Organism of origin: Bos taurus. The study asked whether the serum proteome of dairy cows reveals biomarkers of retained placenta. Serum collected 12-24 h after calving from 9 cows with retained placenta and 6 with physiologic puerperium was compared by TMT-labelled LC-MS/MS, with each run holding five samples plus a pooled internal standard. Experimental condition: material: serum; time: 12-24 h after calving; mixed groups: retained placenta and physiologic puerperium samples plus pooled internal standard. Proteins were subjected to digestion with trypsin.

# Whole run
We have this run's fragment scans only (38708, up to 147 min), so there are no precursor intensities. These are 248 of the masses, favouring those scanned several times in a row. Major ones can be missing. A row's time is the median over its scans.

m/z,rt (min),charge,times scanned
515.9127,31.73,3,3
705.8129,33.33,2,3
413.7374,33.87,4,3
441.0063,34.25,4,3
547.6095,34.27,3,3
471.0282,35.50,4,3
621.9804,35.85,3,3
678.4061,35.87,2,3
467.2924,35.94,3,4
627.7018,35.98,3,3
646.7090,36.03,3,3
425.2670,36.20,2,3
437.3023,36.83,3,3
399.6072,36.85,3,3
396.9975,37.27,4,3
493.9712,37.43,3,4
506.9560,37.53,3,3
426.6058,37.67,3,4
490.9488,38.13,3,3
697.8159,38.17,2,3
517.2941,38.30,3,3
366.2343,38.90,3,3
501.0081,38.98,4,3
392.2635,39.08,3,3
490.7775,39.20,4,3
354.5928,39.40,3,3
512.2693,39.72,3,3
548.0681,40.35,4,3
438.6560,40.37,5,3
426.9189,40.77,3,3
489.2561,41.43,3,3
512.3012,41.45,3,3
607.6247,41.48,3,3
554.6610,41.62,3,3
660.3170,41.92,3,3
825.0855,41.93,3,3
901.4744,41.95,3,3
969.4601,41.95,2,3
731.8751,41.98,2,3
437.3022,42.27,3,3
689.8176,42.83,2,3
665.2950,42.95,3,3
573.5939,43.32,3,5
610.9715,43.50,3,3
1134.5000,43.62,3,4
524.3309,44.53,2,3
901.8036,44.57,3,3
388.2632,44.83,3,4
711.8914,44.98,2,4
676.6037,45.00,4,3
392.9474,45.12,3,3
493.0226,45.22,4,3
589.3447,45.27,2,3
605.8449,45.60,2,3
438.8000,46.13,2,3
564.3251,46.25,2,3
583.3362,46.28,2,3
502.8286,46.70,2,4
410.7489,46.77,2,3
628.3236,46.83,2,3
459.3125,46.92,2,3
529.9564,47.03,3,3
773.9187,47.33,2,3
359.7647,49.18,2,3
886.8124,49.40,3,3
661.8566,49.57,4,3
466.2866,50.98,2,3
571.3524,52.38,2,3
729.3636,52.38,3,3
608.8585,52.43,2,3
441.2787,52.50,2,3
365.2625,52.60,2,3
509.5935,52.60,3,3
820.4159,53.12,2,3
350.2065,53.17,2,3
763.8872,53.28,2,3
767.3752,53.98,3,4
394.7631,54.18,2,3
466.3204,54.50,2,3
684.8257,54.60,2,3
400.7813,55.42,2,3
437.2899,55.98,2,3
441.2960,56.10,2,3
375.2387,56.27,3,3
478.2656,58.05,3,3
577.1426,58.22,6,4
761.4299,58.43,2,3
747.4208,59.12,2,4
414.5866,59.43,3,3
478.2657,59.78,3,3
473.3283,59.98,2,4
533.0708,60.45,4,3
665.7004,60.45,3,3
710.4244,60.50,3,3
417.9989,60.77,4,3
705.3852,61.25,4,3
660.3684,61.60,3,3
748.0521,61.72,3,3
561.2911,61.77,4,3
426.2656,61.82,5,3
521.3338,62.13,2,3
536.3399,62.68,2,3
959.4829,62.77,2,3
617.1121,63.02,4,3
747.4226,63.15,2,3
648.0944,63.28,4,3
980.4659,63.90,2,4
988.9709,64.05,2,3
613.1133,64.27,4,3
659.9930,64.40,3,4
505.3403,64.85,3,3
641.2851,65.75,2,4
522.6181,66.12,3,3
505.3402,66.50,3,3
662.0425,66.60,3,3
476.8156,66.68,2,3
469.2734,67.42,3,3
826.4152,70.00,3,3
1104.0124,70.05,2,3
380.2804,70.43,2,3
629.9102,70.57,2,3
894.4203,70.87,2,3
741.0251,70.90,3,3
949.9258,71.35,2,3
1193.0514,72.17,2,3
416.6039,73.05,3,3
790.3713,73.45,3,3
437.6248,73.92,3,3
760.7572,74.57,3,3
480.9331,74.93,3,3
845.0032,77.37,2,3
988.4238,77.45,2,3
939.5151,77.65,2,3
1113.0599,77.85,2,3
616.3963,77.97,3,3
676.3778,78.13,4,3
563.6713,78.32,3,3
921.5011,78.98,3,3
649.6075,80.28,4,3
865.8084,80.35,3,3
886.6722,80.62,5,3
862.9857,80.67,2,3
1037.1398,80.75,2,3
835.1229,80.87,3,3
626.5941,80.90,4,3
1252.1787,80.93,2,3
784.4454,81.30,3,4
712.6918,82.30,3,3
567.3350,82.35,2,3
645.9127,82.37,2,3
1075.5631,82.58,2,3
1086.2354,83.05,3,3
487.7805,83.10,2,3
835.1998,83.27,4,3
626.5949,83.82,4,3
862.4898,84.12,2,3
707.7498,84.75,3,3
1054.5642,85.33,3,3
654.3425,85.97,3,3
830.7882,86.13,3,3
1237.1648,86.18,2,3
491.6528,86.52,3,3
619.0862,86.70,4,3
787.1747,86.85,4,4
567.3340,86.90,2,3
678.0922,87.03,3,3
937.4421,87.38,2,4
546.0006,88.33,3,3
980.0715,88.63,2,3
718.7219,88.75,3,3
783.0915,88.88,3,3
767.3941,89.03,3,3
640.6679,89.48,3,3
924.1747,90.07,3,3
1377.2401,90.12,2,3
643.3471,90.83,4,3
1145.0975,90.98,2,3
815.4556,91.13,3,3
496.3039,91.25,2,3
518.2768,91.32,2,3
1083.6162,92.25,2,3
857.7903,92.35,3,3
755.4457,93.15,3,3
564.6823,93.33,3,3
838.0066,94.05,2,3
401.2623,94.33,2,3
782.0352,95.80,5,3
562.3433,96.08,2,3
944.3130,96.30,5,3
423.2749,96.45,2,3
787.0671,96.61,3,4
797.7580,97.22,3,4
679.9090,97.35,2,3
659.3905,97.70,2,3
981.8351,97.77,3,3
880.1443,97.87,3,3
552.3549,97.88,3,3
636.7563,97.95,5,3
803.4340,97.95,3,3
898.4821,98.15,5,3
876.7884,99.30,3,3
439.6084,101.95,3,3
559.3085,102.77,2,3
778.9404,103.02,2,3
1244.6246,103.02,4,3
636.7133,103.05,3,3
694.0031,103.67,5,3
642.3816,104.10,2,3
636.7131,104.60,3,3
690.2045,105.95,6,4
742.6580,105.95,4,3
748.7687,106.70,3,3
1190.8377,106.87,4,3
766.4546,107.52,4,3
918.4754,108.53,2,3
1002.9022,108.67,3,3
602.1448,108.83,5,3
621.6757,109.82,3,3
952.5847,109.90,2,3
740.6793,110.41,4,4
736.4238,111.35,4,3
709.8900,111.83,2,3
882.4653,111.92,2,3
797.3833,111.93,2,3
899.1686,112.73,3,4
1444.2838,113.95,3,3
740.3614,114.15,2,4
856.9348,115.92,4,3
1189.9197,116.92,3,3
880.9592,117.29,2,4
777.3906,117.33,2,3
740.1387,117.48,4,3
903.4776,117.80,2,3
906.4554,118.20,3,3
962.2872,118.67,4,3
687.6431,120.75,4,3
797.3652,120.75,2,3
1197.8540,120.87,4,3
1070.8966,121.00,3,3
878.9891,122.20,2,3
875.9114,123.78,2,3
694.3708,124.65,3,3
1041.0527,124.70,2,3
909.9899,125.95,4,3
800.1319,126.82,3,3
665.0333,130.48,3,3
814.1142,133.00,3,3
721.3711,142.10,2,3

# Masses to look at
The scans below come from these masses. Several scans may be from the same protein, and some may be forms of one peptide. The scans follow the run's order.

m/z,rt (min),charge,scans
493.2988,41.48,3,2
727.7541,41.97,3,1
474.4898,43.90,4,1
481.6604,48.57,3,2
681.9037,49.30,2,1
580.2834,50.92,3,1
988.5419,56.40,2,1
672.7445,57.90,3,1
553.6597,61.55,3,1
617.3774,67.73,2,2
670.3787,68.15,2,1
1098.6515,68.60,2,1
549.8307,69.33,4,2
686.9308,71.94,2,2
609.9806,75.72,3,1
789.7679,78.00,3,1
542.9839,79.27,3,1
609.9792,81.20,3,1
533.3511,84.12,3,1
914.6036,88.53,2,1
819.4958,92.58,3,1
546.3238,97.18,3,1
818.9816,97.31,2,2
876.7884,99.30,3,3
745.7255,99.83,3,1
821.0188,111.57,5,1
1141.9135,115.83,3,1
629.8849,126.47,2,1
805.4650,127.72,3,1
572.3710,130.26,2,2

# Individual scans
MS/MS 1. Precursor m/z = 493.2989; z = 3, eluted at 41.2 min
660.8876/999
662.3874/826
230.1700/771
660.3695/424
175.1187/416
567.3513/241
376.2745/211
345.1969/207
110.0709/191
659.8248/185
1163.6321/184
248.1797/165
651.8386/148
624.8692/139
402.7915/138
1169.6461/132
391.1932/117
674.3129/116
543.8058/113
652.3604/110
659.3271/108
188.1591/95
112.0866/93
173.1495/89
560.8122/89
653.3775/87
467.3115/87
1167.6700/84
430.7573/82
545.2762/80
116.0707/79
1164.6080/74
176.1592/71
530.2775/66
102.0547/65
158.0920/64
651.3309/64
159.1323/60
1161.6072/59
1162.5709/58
Sequences that fit: {"[TMT6plex]-DAEEAK[TMT6plex]K[TMT6plex]": "probable, 90%"}
Peak assignments: immonium E (102.0547); whole tag (230.1700); b(1) (345.1969); y(1) (376.2745); y(3)++ (402.7915); y(4)++ (467.3115); b(3) (545.2762); y(6)++ (567.3513); b(4) (674.3129)

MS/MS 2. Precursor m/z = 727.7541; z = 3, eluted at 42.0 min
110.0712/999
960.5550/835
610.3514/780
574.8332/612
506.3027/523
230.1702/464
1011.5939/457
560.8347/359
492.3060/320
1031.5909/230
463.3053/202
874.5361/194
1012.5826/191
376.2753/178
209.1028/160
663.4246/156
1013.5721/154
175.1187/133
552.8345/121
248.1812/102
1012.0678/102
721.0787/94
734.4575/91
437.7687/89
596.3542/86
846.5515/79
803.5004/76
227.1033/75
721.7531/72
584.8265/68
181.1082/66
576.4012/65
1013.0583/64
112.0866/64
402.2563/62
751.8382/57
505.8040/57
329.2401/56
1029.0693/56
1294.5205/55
Sequences that fit: {"[TMT6plex]-K[TMT6plex]SEAHHAPEASLSK[TMT6plex] as its M+2 isotope": "secure, 99%"}
Peak assignments: immonium H (110.0712); int AH-CO (181.1082); int AH (209.1028); int PE (227.1033); whole tag (230.1702); y(1) (376.2753); b(3)++ (402.2563); b(4)++ (437.7687); y(2) (463.3053); b(5)++ (506.3027); b(6)++ (574.8332); y(3) (576.4012); y(9)++ (584.8265); b(7)++ (610.3514); y(4) (663.4246); precursor-H2O+++ (721.0787); y(5) (734.4575); b(3) (803.5004); b(4) (874.5361); y(7) (960.5550); b(5) (1011.5939); y(8)-H2O (1013.5721); y(8) (1031.5909)

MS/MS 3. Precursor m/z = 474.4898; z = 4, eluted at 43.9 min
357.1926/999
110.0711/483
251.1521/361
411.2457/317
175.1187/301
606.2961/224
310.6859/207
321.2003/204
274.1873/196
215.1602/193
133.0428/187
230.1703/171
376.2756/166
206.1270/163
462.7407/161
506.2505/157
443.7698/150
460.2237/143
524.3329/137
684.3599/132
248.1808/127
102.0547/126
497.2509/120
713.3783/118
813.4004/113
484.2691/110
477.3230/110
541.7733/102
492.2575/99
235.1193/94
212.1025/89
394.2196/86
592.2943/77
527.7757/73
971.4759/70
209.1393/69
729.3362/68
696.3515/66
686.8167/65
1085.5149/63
Sequences that fit: {"[TMT6plex]-RDPDPNSAEC[Carbamidomethyl]LHVR": "secure, 99%"}
Peak assignments: immonium E (102.0547); immonium H (110.0711); immonium C(cam) (133.0428); y(1) (175.1187); y(3)++ (206.1270); int PN (212.1025); whole tag (230.1703); b(2)++ (251.1521); y(2) (274.1873); b(4)++ (357.1926); y(3)-NH3 (394.2196); y(3) (411.2457); b(6)++ (462.7407); b(2)-NH3 (484.2691); b(7)-H2O++ (497.2509); y(4) (524.3329); b(8)++ (541.7733); b(9)++ (606.2961); y(5) (684.3599); b(4)-NH3 (696.3515); b(4) (713.3783); y(6) (813.4004); y(8) (971.4759); y(9) (1085.5149)

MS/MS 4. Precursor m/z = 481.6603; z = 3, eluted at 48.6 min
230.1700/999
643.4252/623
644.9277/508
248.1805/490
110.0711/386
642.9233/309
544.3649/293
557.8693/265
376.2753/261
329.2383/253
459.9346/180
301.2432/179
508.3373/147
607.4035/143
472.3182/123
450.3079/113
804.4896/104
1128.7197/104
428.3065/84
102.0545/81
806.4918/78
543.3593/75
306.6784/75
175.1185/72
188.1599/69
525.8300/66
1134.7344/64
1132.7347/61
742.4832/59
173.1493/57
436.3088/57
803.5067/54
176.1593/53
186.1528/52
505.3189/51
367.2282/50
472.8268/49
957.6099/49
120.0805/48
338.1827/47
Sequences that fit: {"[TMT6plex]-VVGGK[TMT6plex]PAK[TMT6plex]": "secure, 99%"}
Peak assignments: whole tag (230.1700); a(1) (301.2432); b(1) (329.2383); y(1) (376.2753); b(2) (428.3065); b(5)++ (450.3079); y(6)++ (508.3373); y(3) (544.3649); y(7)++ (557.8693)

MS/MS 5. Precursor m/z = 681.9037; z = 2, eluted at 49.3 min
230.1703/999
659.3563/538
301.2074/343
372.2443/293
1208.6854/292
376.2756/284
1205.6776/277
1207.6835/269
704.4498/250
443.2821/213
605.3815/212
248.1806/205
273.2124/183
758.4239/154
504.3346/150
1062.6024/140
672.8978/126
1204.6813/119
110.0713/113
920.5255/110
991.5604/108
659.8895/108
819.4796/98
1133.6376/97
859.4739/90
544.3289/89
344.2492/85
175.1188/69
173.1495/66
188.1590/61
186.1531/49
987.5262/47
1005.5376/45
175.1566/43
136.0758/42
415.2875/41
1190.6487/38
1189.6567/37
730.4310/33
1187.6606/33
Sequences that fit: {"[TMT6plex]-AAATDVTQK[TMT6plex]": "secure, 99%"}
Peak assignments: whole tag (230.1703); a(1) (273.2124); b(1) (301.2074); a(2) (344.2492); b(2) (372.2443); y(1) (376.2756); a(3) (415.2875); b(3) (443.2821); y(2) (504.3346); b(4) (544.3289); y(3) (605.3815); b(5) (659.3563); precursor-H2O++ (672.8978); y(4) (704.4498); a(6) (730.4310); b(6) (758.4239); y(5) (819.4796); b(7) (859.4739); y(6) (920.5255); b(8) (987.5262); y(7) (991.5604); y(8) (1062.6024)

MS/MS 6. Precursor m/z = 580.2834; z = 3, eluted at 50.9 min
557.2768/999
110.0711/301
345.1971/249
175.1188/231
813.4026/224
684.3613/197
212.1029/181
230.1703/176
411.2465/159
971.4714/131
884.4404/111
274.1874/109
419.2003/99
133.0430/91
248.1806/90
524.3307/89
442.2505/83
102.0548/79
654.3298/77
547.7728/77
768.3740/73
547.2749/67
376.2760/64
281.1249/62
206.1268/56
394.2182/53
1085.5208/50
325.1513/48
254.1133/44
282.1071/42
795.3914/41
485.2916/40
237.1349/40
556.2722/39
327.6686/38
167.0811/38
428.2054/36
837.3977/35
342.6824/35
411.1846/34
Relative to scan 3, the neutral mass is about 156.10 Da lighter. The peaks in common include scan 3's y(2), y(3), y(3)++, y(4), y(5), y(6), y(8) and y(9). Moved by the same mass: scan 3's b(4) to 557.2768 (b(3) here).
Sequences that fit: {"[TMT6plex]-DPDPNSAEC[Carbamidomethyl]LHVR": "secure, 99%"}
Peak assignments: immonium E (102.0548); immonium H (110.0711); immonium C(cam) (133.0430); y(1) (175.1188); y(3)++ (206.1268); int PN (212.1029); whole tag (230.1703); int HV (237.1349); y(2) (274.1874); y(5)++ (342.6824); b(1) (345.1971); y(3)-NH3 (394.2182); y(3) (411.2465); b(2) (442.2505); y(4) (524.3307); b(3) (557.2768); b(4) (654.3298); y(5) (684.3613); b(5) (768.3740); y(6)-H2O (795.3914); y(6) (813.4026); b(6)-H2O (837.3977); y(7) (884.4404); y(8) (971.4714); y(9) (1085.5208)

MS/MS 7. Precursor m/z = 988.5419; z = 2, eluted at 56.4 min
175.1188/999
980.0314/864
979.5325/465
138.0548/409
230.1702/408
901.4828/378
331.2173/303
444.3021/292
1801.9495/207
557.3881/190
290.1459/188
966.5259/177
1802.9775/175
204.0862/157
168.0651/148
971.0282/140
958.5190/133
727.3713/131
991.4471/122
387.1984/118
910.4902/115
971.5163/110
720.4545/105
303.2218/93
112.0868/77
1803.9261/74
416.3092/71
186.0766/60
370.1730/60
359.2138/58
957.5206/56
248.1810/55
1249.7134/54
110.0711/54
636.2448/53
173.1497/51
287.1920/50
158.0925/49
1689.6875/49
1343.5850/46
Sequences that fit: {"[TMT6plex]-TIIYGTTNRPSGVPDR": "secure, 99%"}
Peak assignments: immonium R-NH3 (112.0868); y(1)-NH3 (158.0925); y(1) (175.1188); whole tag (230.1702); y(2) (290.1459); a(1) (303.2218); b(1) (331.2173); y(3)-NH3 (370.1730); y(3) (387.1984); a(2) (416.3092); b(2) (444.3021); b(3) (557.3881); b(4) (720.4545); y(7) (727.3713); b(15)++ (901.4828); precursor-H2O++ (979.5325); precursor-NH3++ (980.0314); b(9) (1249.7134); b(15) (1801.9495)

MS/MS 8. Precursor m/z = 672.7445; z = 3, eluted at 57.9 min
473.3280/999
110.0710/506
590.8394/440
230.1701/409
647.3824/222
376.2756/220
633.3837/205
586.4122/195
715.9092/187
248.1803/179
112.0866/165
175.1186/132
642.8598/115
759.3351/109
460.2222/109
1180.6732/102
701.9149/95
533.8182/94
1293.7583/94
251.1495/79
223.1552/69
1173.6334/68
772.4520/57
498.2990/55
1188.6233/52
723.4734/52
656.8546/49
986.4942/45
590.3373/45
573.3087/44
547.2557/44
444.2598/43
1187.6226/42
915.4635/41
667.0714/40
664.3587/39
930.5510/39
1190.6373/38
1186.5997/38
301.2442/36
Sequences that fit: {"[TMT6plex]-K[TMT6plex]YASSANLHLPK[TMT6plex]": "secure, 99%"}
Peak assignments: immonium H (110.0710); int LH-CO (223.1552); whole tag (230.1701); int LH (251.1495); y(1) (376.2756); y(2) (473.3280); b(5)++ (498.2990); b(6)++ (533.8182); y(3) (586.4122); b(7)++ (590.8394); b(8)++ (647.3824); precursor-NH3+++ (667.0714); b(9)++ (715.9092); y(4) (723.4734); b(10)++ (772.4520); b(7) (1180.6732); b(8) (1293.7583)

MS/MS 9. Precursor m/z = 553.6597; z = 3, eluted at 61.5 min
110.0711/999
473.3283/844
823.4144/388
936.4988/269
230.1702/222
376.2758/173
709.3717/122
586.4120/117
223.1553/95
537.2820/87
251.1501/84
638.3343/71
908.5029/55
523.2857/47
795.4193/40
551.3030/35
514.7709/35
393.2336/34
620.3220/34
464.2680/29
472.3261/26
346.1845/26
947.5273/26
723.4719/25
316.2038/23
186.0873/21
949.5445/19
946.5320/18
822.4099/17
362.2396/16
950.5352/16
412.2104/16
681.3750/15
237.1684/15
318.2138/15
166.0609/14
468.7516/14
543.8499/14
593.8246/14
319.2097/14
Relative to scan 8, this peptide measures about 357.25 Da lighter. The peaks in common include that scan's y(1), y(2), y(3) and y(4). Shifted by that mass, divided by the ion's charge: that scan's b(7) to 823.4144 (b(6) here), b(8) to 936.4988 (b(7) here), b(9)++ to 537.2820 (b(8)++ here), b(10)++ to 593.8246 (b(9)++ here).
Sequences that fit: {"[TMT6plex]-YASSANLHLPK[TMT6plex]": "secure, 99%"}
Peak assignments: immonium H (110.0711); int AN (186.0873); int LH-CO (223.1553); whole tag (230.1702); y(2)++ (237.1684); int LH (251.1501); y(4)++ (362.2396); y(1) (376.2758); b(1) (393.2336); b(2) (464.2680); y(2) (473.3283); b(8)++ (537.2820); b(3) (551.3030); y(3) (586.4120); b(9)++ (593.8246); b(4)-H2O (620.3220); b(4) (638.3343); a(5) (681.3750); b(5) (709.3717); y(4) (723.4719); a(6) (795.4193); b(6) (823.4144); a(7) (908.5029); b(7) (936.4988)

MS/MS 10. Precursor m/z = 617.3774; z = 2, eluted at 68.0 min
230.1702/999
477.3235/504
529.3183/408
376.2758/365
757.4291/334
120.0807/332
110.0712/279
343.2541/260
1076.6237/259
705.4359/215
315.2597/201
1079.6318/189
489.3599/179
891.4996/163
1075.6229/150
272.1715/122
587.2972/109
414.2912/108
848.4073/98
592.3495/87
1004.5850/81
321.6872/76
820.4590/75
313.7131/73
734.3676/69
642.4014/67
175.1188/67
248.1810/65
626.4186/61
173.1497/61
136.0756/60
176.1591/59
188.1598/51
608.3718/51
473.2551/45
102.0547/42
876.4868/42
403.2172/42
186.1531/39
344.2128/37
Sequences that fit: {"[TMT6plex]-LADLDTK[TMT6plex]": "secure, 99%"}
Peak assignments: whole tag (230.1702); a(1) (315.2597); b(1) (343.2541); y(4)-H2O++ (344.2128); y(1) (376.2758); b(2) (414.2912); y(2) (477.3235); b(3) (529.3183); y(3) (592.3495); precursor-H2O++ (608.3718); b(4) (642.4014); y(4) (705.4359); b(5) (757.4291); y(5) (820.4590); y(6) (891.4996)

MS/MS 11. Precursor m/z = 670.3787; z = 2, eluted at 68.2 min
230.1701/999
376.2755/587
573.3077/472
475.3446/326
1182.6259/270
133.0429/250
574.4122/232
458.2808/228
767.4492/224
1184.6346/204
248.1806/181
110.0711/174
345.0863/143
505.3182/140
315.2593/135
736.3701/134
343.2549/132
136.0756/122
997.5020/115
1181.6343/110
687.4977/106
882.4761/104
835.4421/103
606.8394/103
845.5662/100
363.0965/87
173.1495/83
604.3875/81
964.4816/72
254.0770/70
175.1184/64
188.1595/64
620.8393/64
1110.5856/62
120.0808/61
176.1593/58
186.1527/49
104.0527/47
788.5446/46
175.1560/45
Sequences that fit: {"[TMT6plex]-IN[Deamidated]DYVEK[TMT6plex]": "secure, 99%"}
Peak assignments: immonium Y (136.0756); whole tag (230.1701); a(1) (315.2593); b(1) (343.2549); y(1) (376.2755); b(2) (458.2808); y(2) (505.3182); b(3) (573.3077); y(3) (604.3875); b(4) (736.3701); y(4) (767.4492); b(5) (835.4421); y(5) (882.4761); b(6) (964.4816); y(6) (997.5020)

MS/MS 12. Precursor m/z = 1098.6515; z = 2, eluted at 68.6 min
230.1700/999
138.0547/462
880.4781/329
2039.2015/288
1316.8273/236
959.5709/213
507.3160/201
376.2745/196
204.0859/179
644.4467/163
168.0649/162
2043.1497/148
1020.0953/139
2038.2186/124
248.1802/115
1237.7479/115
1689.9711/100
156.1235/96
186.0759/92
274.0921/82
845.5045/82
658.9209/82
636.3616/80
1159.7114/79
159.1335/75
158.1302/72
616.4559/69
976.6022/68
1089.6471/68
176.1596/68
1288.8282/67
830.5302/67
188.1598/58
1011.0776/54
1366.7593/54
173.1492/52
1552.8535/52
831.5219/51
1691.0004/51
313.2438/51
Sequences that fit: {"[TMT6plex]-GK[TMT6plex]WEK[TMT6plex]PFEMK[TMT6plex]": "secure, 99%"}
Peak assignments: whole tag (230.1700); y(1) (376.2745); y(2) (507.3160); a(2) (616.4559); y(3) (636.3616); b(2) (644.4467); b(5)++ (658.9209); b(3) (830.5302); b(8)++ (845.5045); y(5) (880.4781); b(4) (959.5709); precursor-H2O++ (1089.6471); y(6) (1237.7479); a(5) (1288.8282); b(5) (1316.8273); y(7) (1366.7593); y(8) (1552.8535); b(8) (1689.9711)

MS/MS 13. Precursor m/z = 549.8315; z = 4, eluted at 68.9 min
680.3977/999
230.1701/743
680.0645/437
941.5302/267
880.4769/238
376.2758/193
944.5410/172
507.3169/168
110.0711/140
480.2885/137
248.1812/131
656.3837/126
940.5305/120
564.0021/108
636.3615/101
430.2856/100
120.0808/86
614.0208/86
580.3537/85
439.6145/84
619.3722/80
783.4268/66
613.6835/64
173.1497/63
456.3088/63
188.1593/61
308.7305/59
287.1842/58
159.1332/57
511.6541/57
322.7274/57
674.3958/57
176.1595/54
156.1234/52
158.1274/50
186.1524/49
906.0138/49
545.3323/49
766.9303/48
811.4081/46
Same neutral mass as scan 12, in a different charge state and at about the same time. The peaks in common include that scan's y(1), y(2), y(3) and y(5).
Sequences that fit: {"[TMT6plex]-GK[TMT6plex]WEK[TMT6plex]PFEMK[TMT6plex]": "secure, 99%"}
Peak assignments: immonium F (120.0808); whole tag (230.1701); b(2)++ (322.7274); y(1) (376.2758); b(5)+++ (439.6145); b(4)++ (480.2885); y(2) (507.3169); precursor-H2O++++ (545.3323); b(8)+++ (564.0021); y(6)++ (619.3722); y(3) (636.3615); y(4) (783.4268); y(5) (880.4769)

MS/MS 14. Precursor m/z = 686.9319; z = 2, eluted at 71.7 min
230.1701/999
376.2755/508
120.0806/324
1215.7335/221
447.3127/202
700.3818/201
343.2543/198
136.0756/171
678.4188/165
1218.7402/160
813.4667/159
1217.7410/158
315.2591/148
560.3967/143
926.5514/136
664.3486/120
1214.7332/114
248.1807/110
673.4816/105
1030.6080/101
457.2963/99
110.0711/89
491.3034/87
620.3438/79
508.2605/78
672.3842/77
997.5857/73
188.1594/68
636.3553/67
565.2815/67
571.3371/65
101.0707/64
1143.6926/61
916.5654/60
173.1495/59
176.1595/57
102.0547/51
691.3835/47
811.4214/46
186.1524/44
Sequences that fit: {"[TMT6plex]-LNNELLAK[TMT6plex]": "secure, 99%"}
Peak assignments: immonium E (102.0547); whole tag (230.1701); a(1) (315.2591); b(1) (343.2543); y(1) (376.2755); y(2) (447.3127); b(2) (457.2963); y(3) (560.3967); b(3) (571.3371); a(4) (672.3842); y(4) (673.4816); precursor-NH3++ (678.4188); b(4) (700.3818); b(5) (813.4667); y(6) (916.5654); b(6) (926.5514); b(7) (997.5857); y(7) (1030.6080)

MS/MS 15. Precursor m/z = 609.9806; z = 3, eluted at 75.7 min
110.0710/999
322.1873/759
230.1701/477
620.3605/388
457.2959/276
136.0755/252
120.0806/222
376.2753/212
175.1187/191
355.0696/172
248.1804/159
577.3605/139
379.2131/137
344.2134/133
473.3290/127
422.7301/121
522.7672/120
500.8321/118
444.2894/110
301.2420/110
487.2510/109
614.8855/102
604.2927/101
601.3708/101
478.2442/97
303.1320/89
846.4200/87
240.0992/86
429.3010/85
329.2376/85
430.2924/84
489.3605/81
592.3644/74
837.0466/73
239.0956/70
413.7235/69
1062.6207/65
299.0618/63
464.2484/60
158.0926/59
Sequences that fit: {"[TMT6plex]-NLYHSEAFSIN[Deamidated]FR": "probable, 90%", "[TMT6plex]-NLYHSEAFSINFR as its M+1 isotope": "outside chance, 10%"}
Either deamidation, or the instrument picked a heavier isotope.
Peak assignments under the best match: immonium H (110.0710); immonium F (120.0806); immonium Y (136.0755); y(1)-NH3 (158.0926); y(1) (175.1187); whole tag (230.1701); y(2) (322.1873); b(1) (344.2134); b(4)++ (379.2131); b(5)-H2O++ (413.7235); b(5)++ (422.7301); a(2) (429.3010); b(2) (457.2959); b(6)-H2O++ (478.2442); b(6)++ (487.2510); b(7)++ (522.7672); a(3) (592.3644); b(3) (620.3605)

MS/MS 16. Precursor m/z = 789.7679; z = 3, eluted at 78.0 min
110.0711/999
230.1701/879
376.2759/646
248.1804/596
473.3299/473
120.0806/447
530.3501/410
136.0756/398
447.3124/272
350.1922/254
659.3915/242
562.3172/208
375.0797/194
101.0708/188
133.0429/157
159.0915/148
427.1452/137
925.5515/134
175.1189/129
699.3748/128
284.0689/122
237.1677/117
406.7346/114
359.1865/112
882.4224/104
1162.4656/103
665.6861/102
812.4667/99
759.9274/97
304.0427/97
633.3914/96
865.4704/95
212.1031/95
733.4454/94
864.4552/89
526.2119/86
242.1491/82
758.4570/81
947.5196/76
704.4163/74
Sequences that fit: {"[TMT6plex]-GFQHLLHTLNQPNHQLQL": "uncertain, 60%"}
Peak assignments: immonium Q (101.0708); immonium H (110.0711); immonium F (120.0806); whole tag (230.1701); y(2)-H2O (242.1491); b(4)++ (350.1922); b(5)++ (406.7346); b(3) (562.3172); b(4) (699.3748); b(11)++ (759.9274); b(5) (812.4667); b(13)++ (865.4704); b(6) (925.5515)

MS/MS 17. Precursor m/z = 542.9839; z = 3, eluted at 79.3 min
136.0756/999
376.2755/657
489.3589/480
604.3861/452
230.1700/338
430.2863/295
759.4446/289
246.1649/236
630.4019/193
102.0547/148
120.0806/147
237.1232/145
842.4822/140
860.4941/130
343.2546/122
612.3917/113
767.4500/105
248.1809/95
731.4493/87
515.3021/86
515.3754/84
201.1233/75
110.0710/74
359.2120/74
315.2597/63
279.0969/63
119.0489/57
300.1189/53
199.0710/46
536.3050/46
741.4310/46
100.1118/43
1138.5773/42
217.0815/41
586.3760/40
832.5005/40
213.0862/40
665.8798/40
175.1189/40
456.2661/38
Sequences that fit: {"[TMT6plex]-LSISETYDLK[TMT6plex]": "secure, 99%"}
Peak assignments: immonium E (102.0547); immonium Y (136.0756); int SE-H2O (199.0710); int SI (201.1233); int SE (217.0815); whole tag (230.1700); int YD (279.0969); a(1) (315.2597); b(1) (343.2546); y(1) (376.2755); b(2) (430.2863); y(2) (489.3589); a(3) (515.3754); y(3)-H2O (586.3760); y(3) (604.3861); b(4)-H2O (612.3917); b(4) (630.4019); a(5) (731.4493); b(5)-H2O (741.4310); b(5) (759.4446); y(4) (767.4500); a(6) (832.5005); b(6)-H2O (842.4822); b(6) (860.4941); b(8) (1138.5773)

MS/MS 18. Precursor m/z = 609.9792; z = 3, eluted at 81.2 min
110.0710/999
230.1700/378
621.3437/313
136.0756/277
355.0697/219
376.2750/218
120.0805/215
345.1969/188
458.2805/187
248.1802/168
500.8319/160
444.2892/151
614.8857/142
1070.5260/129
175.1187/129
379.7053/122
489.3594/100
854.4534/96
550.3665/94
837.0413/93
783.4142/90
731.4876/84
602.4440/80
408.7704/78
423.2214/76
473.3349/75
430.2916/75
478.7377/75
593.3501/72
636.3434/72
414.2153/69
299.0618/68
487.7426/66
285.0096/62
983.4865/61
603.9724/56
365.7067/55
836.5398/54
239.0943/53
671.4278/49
Sequences that fit: {"[TMT6plex]-N[Deamidated]LYHSEAFSINFR": "secure, 99%"}
Peak assignments: immonium H (110.0710); immonium F (120.0805); immonium Y (136.0756); y(1) (175.1187); whole tag (230.1700); b(1) (345.1969); b(4)++ (379.7053); b(5)-H2O++ (414.2153); b(5)++ (423.2214); b(2) (458.2805); b(6)-H2O++ (478.7377); b(6)++ (487.7426); a(3) (593.3501); precursor-H2O+++ (603.9724); b(3) (621.3437); y(5) (636.3434); y(6) (783.4142); y(7) (854.4534); y(8) (983.4865); y(9) (1070.5260)

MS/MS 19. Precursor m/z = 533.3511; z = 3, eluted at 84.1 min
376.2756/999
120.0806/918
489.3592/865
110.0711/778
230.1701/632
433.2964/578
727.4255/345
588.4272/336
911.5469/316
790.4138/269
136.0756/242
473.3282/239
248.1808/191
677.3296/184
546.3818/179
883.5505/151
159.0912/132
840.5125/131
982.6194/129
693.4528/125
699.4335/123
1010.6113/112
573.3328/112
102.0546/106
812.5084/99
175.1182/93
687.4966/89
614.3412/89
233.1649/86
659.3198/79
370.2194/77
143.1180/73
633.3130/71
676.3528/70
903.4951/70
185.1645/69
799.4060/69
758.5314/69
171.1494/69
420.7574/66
Sequences that fit: {"VNRPFLIAVVLK[TMT6plex]": "secure, 99%"}
Peak assignments: immonium F (120.0806); whole tag (230.1701); b(3) (370.2194); y(1) (376.2756); b(7)++ (420.7574); y(2) (489.3592); y(3) (588.4272); b(5) (614.3412); y(4) (687.4966); a(6) (699.4335); b(6) (727.4255); y(5) (758.5314); a(7) (812.5084); b(7) (840.5125); a(8) (883.5505); b(8) (911.5469); a(9) (982.6194); b(9) (1010.6113)

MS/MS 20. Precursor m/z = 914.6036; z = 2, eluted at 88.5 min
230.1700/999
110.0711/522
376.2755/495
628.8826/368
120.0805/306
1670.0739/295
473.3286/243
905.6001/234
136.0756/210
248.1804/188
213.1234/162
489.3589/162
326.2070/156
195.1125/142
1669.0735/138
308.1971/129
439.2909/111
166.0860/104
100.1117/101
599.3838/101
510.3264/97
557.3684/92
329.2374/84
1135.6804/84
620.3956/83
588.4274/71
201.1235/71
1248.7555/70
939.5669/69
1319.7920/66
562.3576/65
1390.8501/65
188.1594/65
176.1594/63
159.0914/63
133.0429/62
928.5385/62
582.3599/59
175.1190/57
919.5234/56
Sequences that fit: {"[TMT6plex]-VNRPFLIAVVLK[TMT6plex] as its M+1 isotope": "favoured, 80%"}
Peak assignments: immonium F (120.0805); whole tag (230.1700); b(1) (329.2374); y(1) (376.2755); y(2) (489.3589); b(3)-NH3 (582.3599); y(3) (588.4274); b(3) (599.3838); b(9)++ (620.3956); b(6)-NH3 (939.5669)

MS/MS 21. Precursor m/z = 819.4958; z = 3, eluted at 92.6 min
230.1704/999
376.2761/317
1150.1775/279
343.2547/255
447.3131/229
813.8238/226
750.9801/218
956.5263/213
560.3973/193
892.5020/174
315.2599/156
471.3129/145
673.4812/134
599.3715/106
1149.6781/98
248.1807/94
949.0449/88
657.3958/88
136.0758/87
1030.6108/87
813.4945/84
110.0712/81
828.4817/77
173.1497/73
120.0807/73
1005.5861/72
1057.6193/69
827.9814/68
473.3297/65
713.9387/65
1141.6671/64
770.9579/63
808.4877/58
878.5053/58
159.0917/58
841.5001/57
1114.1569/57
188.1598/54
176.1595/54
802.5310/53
Compared with scan 14, the neutral mass is about 1083.62 Da heavier. Recurring here: scan 14's b(1), y(1), y(2), y(3), y(4) and y(7).
Sequences that fit: {"[TMT6plex]-LQQLEDK[TMT6plex]LNNELLAK[TMT6plex]": "secure, 99%"}
Peak assignments: whole tag (230.1704); a(1) (315.2599); b(1) (343.2547); y(1) (376.2761); y(2) (447.3131); b(2) (471.3129); y(3) (560.3973); b(3) (599.3715); b(7)++ (657.3958); y(4) (673.4812); b(8)++ (713.9387); y(9)++ (750.9801); b(9)++ (770.9579); y(5) (802.5310); y(10)++ (808.4877); precursor-H2O+++ (813.4945); precursor-NH3+++ (813.8238); b(10)++ (827.9814); b(10)++ isotope (828.4817); b(5) (841.5001); b(11)++ (892.5020); b(12)++ (949.0449); b(6) (956.5263); b(13)++ (1005.5861); y(7) (1030.6108); y(14)++ (1057.6193)

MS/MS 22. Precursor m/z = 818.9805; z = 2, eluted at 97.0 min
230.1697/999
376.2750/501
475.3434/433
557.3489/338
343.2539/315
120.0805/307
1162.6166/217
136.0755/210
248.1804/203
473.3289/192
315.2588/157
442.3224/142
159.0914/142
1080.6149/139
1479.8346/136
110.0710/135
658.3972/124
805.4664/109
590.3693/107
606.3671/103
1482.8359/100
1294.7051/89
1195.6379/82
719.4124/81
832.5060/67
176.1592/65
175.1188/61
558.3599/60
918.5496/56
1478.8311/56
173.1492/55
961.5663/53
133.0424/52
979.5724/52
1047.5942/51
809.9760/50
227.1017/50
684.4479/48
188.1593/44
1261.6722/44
Sequences that fit: {"[TMT6plex]-LVDTFLEDVK[TMT6plex]": "secure, 99%"}
Peak assignments: immonium F (120.0805); whole tag (230.1697); a(1) (315.2588); b(1) (343.2539); y(1) (376.2750); b(2) (442.3224); y(2) (475.3434); b(3) (557.3489); y(3) (590.3693); b(4) (658.3972); y(4) (719.4124); b(5) (805.4664); precursor-H2O++ (809.9760); b(6) (918.5496); y(6) (979.5724); b(7) (1047.5942); y(7) (1080.6149); b(8) (1162.6166); y(8) (1195.6379); y(9) (1294.7051)

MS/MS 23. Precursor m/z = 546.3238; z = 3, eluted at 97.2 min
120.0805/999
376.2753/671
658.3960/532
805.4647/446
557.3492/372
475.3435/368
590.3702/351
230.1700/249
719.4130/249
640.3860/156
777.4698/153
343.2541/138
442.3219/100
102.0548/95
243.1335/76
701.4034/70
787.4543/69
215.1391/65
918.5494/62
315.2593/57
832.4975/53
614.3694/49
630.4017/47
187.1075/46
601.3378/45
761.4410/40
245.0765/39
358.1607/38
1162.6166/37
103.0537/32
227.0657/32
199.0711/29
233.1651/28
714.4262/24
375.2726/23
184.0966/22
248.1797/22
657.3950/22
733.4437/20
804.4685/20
The same neutral mass as scan 22, at another charge and at about the same time. Recurring here: scan 22's b(4), b(5), b(6), b(8), y(1), y(2), y(3) and y(4).
Sequences that fit: {"[TMT6plex]-LVDTFLEDVK[TMT6plex]": "secure, 99%"}
Peak assignments: immonium E (102.0548); immonium F (120.0805); int LE-CO (215.1391); int ED-H2O (227.0657); whole tag (230.1700); int LE (243.1335); int ED (245.0765); a(1) (315.2593); b(1) (343.2541); int LED (358.1607); y(1) (376.2753); b(2) (442.3219); y(2) (475.3435); b(3) (557.3492); y(3) (590.3702); a(4) (630.4017); b(4)-H2O (640.3860); b(4) (658.3960); y(4)-H2O (701.4034); y(4) (719.4130); a(5) (777.4698); b(5)-H2O (787.4543); b(5) (805.4647); y(5) (832.4975); b(6) (918.5494); b(8) (1162.6166)

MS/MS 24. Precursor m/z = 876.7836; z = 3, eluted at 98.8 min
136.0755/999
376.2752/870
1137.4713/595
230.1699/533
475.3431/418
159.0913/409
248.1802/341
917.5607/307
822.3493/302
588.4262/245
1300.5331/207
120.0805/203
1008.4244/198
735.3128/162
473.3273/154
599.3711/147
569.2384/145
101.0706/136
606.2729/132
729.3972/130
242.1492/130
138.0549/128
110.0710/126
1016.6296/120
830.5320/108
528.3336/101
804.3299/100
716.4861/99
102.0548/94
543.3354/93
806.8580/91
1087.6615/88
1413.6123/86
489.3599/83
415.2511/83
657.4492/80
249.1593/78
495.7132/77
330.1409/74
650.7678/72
Sequences that fit: {"[TMT6plex]-C[Carbamidomethyl]TDESWEYLQAVSNQLVK[TMT6plex]": "secure, 99%"}
Peak assignments: immonium Q (101.0706); immonium E (102.0548); immonium Y (136.0755); immonium W (159.0913); whole tag (230.1699); int LQ (242.1492); int SNQ (330.1409); y(1) (376.2752); y(2) (475.3431); y(3) (588.4262); b(3) (606.2729); y(4) (716.4861); b(4) (735.3128); b(5) (822.3493); y(5) (830.5320); y(6) (917.5607); b(6) (1008.4244); y(7) (1016.6296); y(8) (1087.6615); b(7) (1137.4713); b(8) (1300.5331); b(9) (1413.6123)

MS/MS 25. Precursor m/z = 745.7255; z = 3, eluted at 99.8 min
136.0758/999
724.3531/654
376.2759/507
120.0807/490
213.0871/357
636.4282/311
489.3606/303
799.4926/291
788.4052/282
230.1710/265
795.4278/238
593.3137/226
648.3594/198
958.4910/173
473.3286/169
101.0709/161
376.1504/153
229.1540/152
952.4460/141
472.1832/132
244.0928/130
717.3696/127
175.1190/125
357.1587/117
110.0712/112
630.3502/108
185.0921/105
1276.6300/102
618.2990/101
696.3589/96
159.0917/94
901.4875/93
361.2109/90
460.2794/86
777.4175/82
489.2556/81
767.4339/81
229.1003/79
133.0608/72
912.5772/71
Sequences that fit: {"[TMT6plex]-DFTMPMQDQLYFIK[TMT6plex]": "secure, 99%"}
Peak assignments: immonium Q (101.0709); immonium F (120.0807); immonium Y (136.0758); int MP (229.1003); whole tag (230.1710); int QD (244.0928); int PMQ (357.1587); y(1) (376.2759); int PMQD (472.1832); y(2) (489.3606); b(3) (593.3137); y(3) (636.4282); a(4) (696.3589); b(4) (724.3531); y(4) (799.4926); y(5) (912.5772); b(6) (952.4460)

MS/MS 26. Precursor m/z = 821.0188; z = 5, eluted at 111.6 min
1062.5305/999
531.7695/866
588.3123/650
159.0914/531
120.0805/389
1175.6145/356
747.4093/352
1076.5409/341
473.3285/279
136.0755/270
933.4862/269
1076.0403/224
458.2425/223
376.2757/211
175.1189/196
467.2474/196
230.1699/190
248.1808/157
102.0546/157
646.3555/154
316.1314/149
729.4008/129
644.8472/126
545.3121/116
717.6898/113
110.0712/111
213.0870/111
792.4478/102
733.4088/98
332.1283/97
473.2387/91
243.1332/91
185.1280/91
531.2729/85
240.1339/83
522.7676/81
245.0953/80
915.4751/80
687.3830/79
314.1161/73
Sequences that fit: unidentified

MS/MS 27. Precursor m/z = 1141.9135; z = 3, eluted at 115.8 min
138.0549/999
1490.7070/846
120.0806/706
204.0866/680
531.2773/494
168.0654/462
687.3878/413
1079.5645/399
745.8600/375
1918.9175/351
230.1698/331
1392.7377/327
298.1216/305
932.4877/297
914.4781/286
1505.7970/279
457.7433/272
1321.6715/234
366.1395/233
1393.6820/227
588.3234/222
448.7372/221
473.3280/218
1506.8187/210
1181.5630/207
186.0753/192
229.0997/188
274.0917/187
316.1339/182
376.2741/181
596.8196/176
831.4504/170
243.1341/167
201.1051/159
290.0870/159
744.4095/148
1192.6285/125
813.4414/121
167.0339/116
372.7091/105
Sequences that fit: {"[TMT6plex]-GTEAVGSTFLEAIPMSLPPDVEFNRPFLC[Carbamidomethyl]": "probable, 90%"}
Peak assignments: immonium F (120.0806); int PM-CO (201.1051); int PM (229.0997); whole tag (230.1698); int LE (243.1341); int PMS-H2O (298.1216); int PMS (316.1339); b(4) (588.3234); b(5) (687.3878); b(6) (744.4095); y(12)++ (745.8600); b(7)-H2O (813.4414); b(7) (831.4504); b(8)-H2O (914.4781); b(8) (932.4877); b(9) (1079.5645); y(9) (1181.5630); b(10) (1192.6285); b(11) (1321.6715); b(12) (1392.7377); y(11) (1393.6820); y(12) (1490.7070); b(13) (1505.7970); y(16) (1918.9175)

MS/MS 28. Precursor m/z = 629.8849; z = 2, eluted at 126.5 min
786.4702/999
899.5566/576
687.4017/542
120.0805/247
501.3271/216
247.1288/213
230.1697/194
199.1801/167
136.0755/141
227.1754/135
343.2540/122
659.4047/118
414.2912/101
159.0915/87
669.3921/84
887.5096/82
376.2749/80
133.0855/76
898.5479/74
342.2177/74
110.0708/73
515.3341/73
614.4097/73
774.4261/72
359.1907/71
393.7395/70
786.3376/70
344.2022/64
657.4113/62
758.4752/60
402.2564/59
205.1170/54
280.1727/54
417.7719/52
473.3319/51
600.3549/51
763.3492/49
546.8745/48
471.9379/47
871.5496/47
Sequences that fit: {"[TMT6plex]-LASWVLLLD": "secure, 99%"}
Peak assignments: immonium W (159.0915); int LL-CO (199.1801); int LL (227.1754); whole tag (230.1697); y(2) (247.1288); b(1) (343.2540); b(2) (414.2912); a(3) (473.3319); b(3) (501.3271); a(4) (659.4047); b(4)-H2O (669.3921); b(4) (687.4017); a(5) (758.4752); b(5) (786.4702); b(6) (899.5566)

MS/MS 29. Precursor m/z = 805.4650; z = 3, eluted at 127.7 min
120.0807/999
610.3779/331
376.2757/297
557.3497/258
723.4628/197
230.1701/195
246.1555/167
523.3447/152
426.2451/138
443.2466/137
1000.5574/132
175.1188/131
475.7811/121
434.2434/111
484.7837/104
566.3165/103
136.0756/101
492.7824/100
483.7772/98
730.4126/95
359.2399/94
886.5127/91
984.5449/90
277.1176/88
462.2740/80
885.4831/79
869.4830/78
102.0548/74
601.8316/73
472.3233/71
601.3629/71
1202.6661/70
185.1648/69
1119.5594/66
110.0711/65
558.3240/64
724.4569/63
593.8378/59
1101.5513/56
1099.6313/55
Sequences that fit: {"[TMT6plex]-VLDP[Oxidation]NTVFALVNYISFK[TMT6plex]": "favoured, 70%"}
Peak assignments: immonium F (120.0807); immonium Y (136.0756); whole tag (230.1701); y(1) (376.2757); y(2) (523.3447); b(3) (557.3497); y(3) (610.3779); y(4) (723.4628); y(5)-NH3 (869.4830); b(6) (885.4831); y(5) (886.5127); b(7) (984.5449); y(6) (1000.5574); y(7) (1099.6313); b(9) (1202.6661)

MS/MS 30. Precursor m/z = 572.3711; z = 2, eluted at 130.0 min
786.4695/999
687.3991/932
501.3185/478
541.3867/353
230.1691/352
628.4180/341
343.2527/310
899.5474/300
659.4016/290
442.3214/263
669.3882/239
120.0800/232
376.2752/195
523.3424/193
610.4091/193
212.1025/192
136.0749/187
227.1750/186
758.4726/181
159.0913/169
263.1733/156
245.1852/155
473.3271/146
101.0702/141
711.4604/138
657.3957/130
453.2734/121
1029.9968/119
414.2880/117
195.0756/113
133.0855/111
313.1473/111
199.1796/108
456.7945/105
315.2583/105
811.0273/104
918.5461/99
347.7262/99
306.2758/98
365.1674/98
Relative to scan 28, this peptide measures about 115.03 Da lighter. Recurring here: that scan's b(1), b(2), b(3), b(4), b(5) and b(6).
Sequences that fit: {"[TMT6plex]-LASWVLLL": "secure, 99%"}
Peak assignments: immonium W (159.0913); y(2)-H2O (227.1750); whole tag (230.1691); y(2) (245.1852); a(1) (315.2583); b(1) (343.2527); b(2) (414.2880); a(3) (473.3271); b(3) (501.3185); a(4) (659.4016); b(4)-H2O (669.3882); b(4) (687.3991); a(5) (758.4726); b(5) (786.4695); b(6) (899.5474)

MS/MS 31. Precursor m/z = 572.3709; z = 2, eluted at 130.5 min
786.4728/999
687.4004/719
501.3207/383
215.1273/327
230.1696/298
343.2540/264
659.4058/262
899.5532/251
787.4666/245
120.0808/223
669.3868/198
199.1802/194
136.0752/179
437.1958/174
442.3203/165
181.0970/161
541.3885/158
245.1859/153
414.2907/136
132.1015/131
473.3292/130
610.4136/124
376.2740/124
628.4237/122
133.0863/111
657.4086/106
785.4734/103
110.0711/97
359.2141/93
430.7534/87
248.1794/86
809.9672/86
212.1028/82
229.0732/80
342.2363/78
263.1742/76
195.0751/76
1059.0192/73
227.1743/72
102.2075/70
Same precursor as scan 30. Shared peaks include scan 30's b(1), b(2), b(3), b(4), b(5), b(6) and y(2).
Sequences that fit: {"[TMT6plex]-LASWVLLL": "secure, 99%"}
Peak assignments: y(1) (132.1015); y(2)-H2O (227.1743); whole tag (230.1696); y(2) (245.1859); b(1) (343.2540); b(2) (414.2907); a(3) (473.3292); b(3) (501.3207); a(4) (659.4058); b(4)-H2O (669.3868); b(4) (687.4004); b(5) (786.4728); b(6) (899.5532)

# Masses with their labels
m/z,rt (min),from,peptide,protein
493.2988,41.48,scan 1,[TMT6plex]-DAEEAK[TMT6plex]K[TMT6plex],SERPINA1
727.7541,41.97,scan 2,[TMT6plex]-K[TMT6plex]SEAHHAPEASLSK[TMT6plex] as its M+2 isotope,CFI
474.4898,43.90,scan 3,[TMT6plex]-RDPDPNSAEC[Carbamidomethyl]LHVR,CFI
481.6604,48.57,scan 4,[TMT6plex]-VVGGK[TMT6plex]PAK[TMT6plex],CFI
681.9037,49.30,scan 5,[TMT6plex]-AAATDVTQK[TMT6plex],ApoN
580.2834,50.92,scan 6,[TMT6plex]-DPDPNSAEC[Carbamidomethyl]LHVR,CFI
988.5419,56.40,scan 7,[TMT6plex]-TIIYGTTNRPSGVPDR,Ig lamda chain variable region (A0A6B9SED3)
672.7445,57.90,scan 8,[TMT6plex]-K[TMT6plex]YASSANLHLPK[TMT6plex],SERPINA1
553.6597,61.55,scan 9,[TMT6plex]-YASSANLHLPK[TMT6plex],SERPINA1
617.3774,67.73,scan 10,[TMT6plex]-LADLDTK[TMT6plex],CFI
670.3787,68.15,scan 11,[TMT6plex]-IN[Deamidated]DYVEK[TMT6plex],SERPINA1
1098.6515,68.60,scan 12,[TMT6plex]-GK[TMT6plex]WEK[TMT6plex]PFEMK[TMT6plex],SERPINA1
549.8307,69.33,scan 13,[TMT6plex]-GK[TMT6plex]WEK[TMT6plex]PFEMK[TMT6plex],SERPINA1
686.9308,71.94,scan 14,[TMT6plex]-LNNELLAK[TMT6plex],SERPINA1
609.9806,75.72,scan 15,[TMT6plex]-NLYHSEAFSIN[Deamidated]FR,SERPINA1
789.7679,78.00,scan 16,[TMT6plex]-GFQHLLHTLNQPNHQLQL (uncertain),"SERPINA1, if the peptide is right"
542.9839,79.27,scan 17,[TMT6plex]-LSISETYDLK[TMT6plex],SERPINA1
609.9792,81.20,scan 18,[TMT6plex]-N[Deamidated]LYHSEAFSINFR,SERPINA1
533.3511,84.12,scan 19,VNRPFLIAVVLK[TMT6plex],SERPINA3-2 (or a close relative)
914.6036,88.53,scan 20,[TMT6plex]-VNRPFLIAVVLK[TMT6plex] as its M+1 isotope (uncertain),"SERPINA3-2 (or a close relative), if the peptide is right"
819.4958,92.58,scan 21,[TMT6plex]-LQQLEDK[TMT6plex]LNNELLAK[TMT6plex],SERPINA1
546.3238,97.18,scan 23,[TMT6plex]-LVDTFLEDVK[TMT6plex],SERPINA1
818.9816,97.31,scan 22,[TMT6plex]-LVDTFLEDVK[TMT6plex],SERPINA1
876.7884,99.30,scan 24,[TMT6plex]-C[Carbamidomethyl]TDESWEYLQAVSNQLVK[TMT6plex],ApoN
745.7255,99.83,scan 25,[TMT6plex]-DFTMPMQDQLYFIK[TMT6plex],ApoN
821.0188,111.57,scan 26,unknown,-
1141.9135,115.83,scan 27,[TMT6plex]-GTEAVGSTFLEAIPMSLPPDVEFNRPFLC[Carbamidomethyl],SERPINA1
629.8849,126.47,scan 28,[TMT6plex]-LASWVLLLD,SERPINA1
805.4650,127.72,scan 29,[TMT6plex]-VLDP[Oxidation]NTVFALVNYISFK[TMT6plex] (uncertain),"SERPINA1, if the peptide is right"
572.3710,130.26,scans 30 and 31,[TMT6plex]-LASWVLLL,SERPINA1

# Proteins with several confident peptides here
- Scans 1, 8, 9, 11, 12, 13, 14, 15, 17, 18, 21, 22, 23, 27, 28, 30 and 31: 13 peptides of Alpha-1-antiproteinase (SERPINA1, P34955). These scans cover residues 148-177, 179-185, 214-223, 257-265, 282-296, 301-322 and 366-394 of its 416 residues. Scans 16 and 29 may belong here too.
- Scans 2, 3, 4, 6 and 10: 5 peptides of Complement factor I (CFI, A0A3Q1MIF4). These scans cover residues 33-46, 170-176, 208-221 and 376-383 of its 618 residues.
- Scans 5, 24 and 25: 3 peptides of Ovarian and testicular apolipoprotein N (ApoN, Q68RU0). These scans cover residues 191-217 and 223-236 of its 259 residues.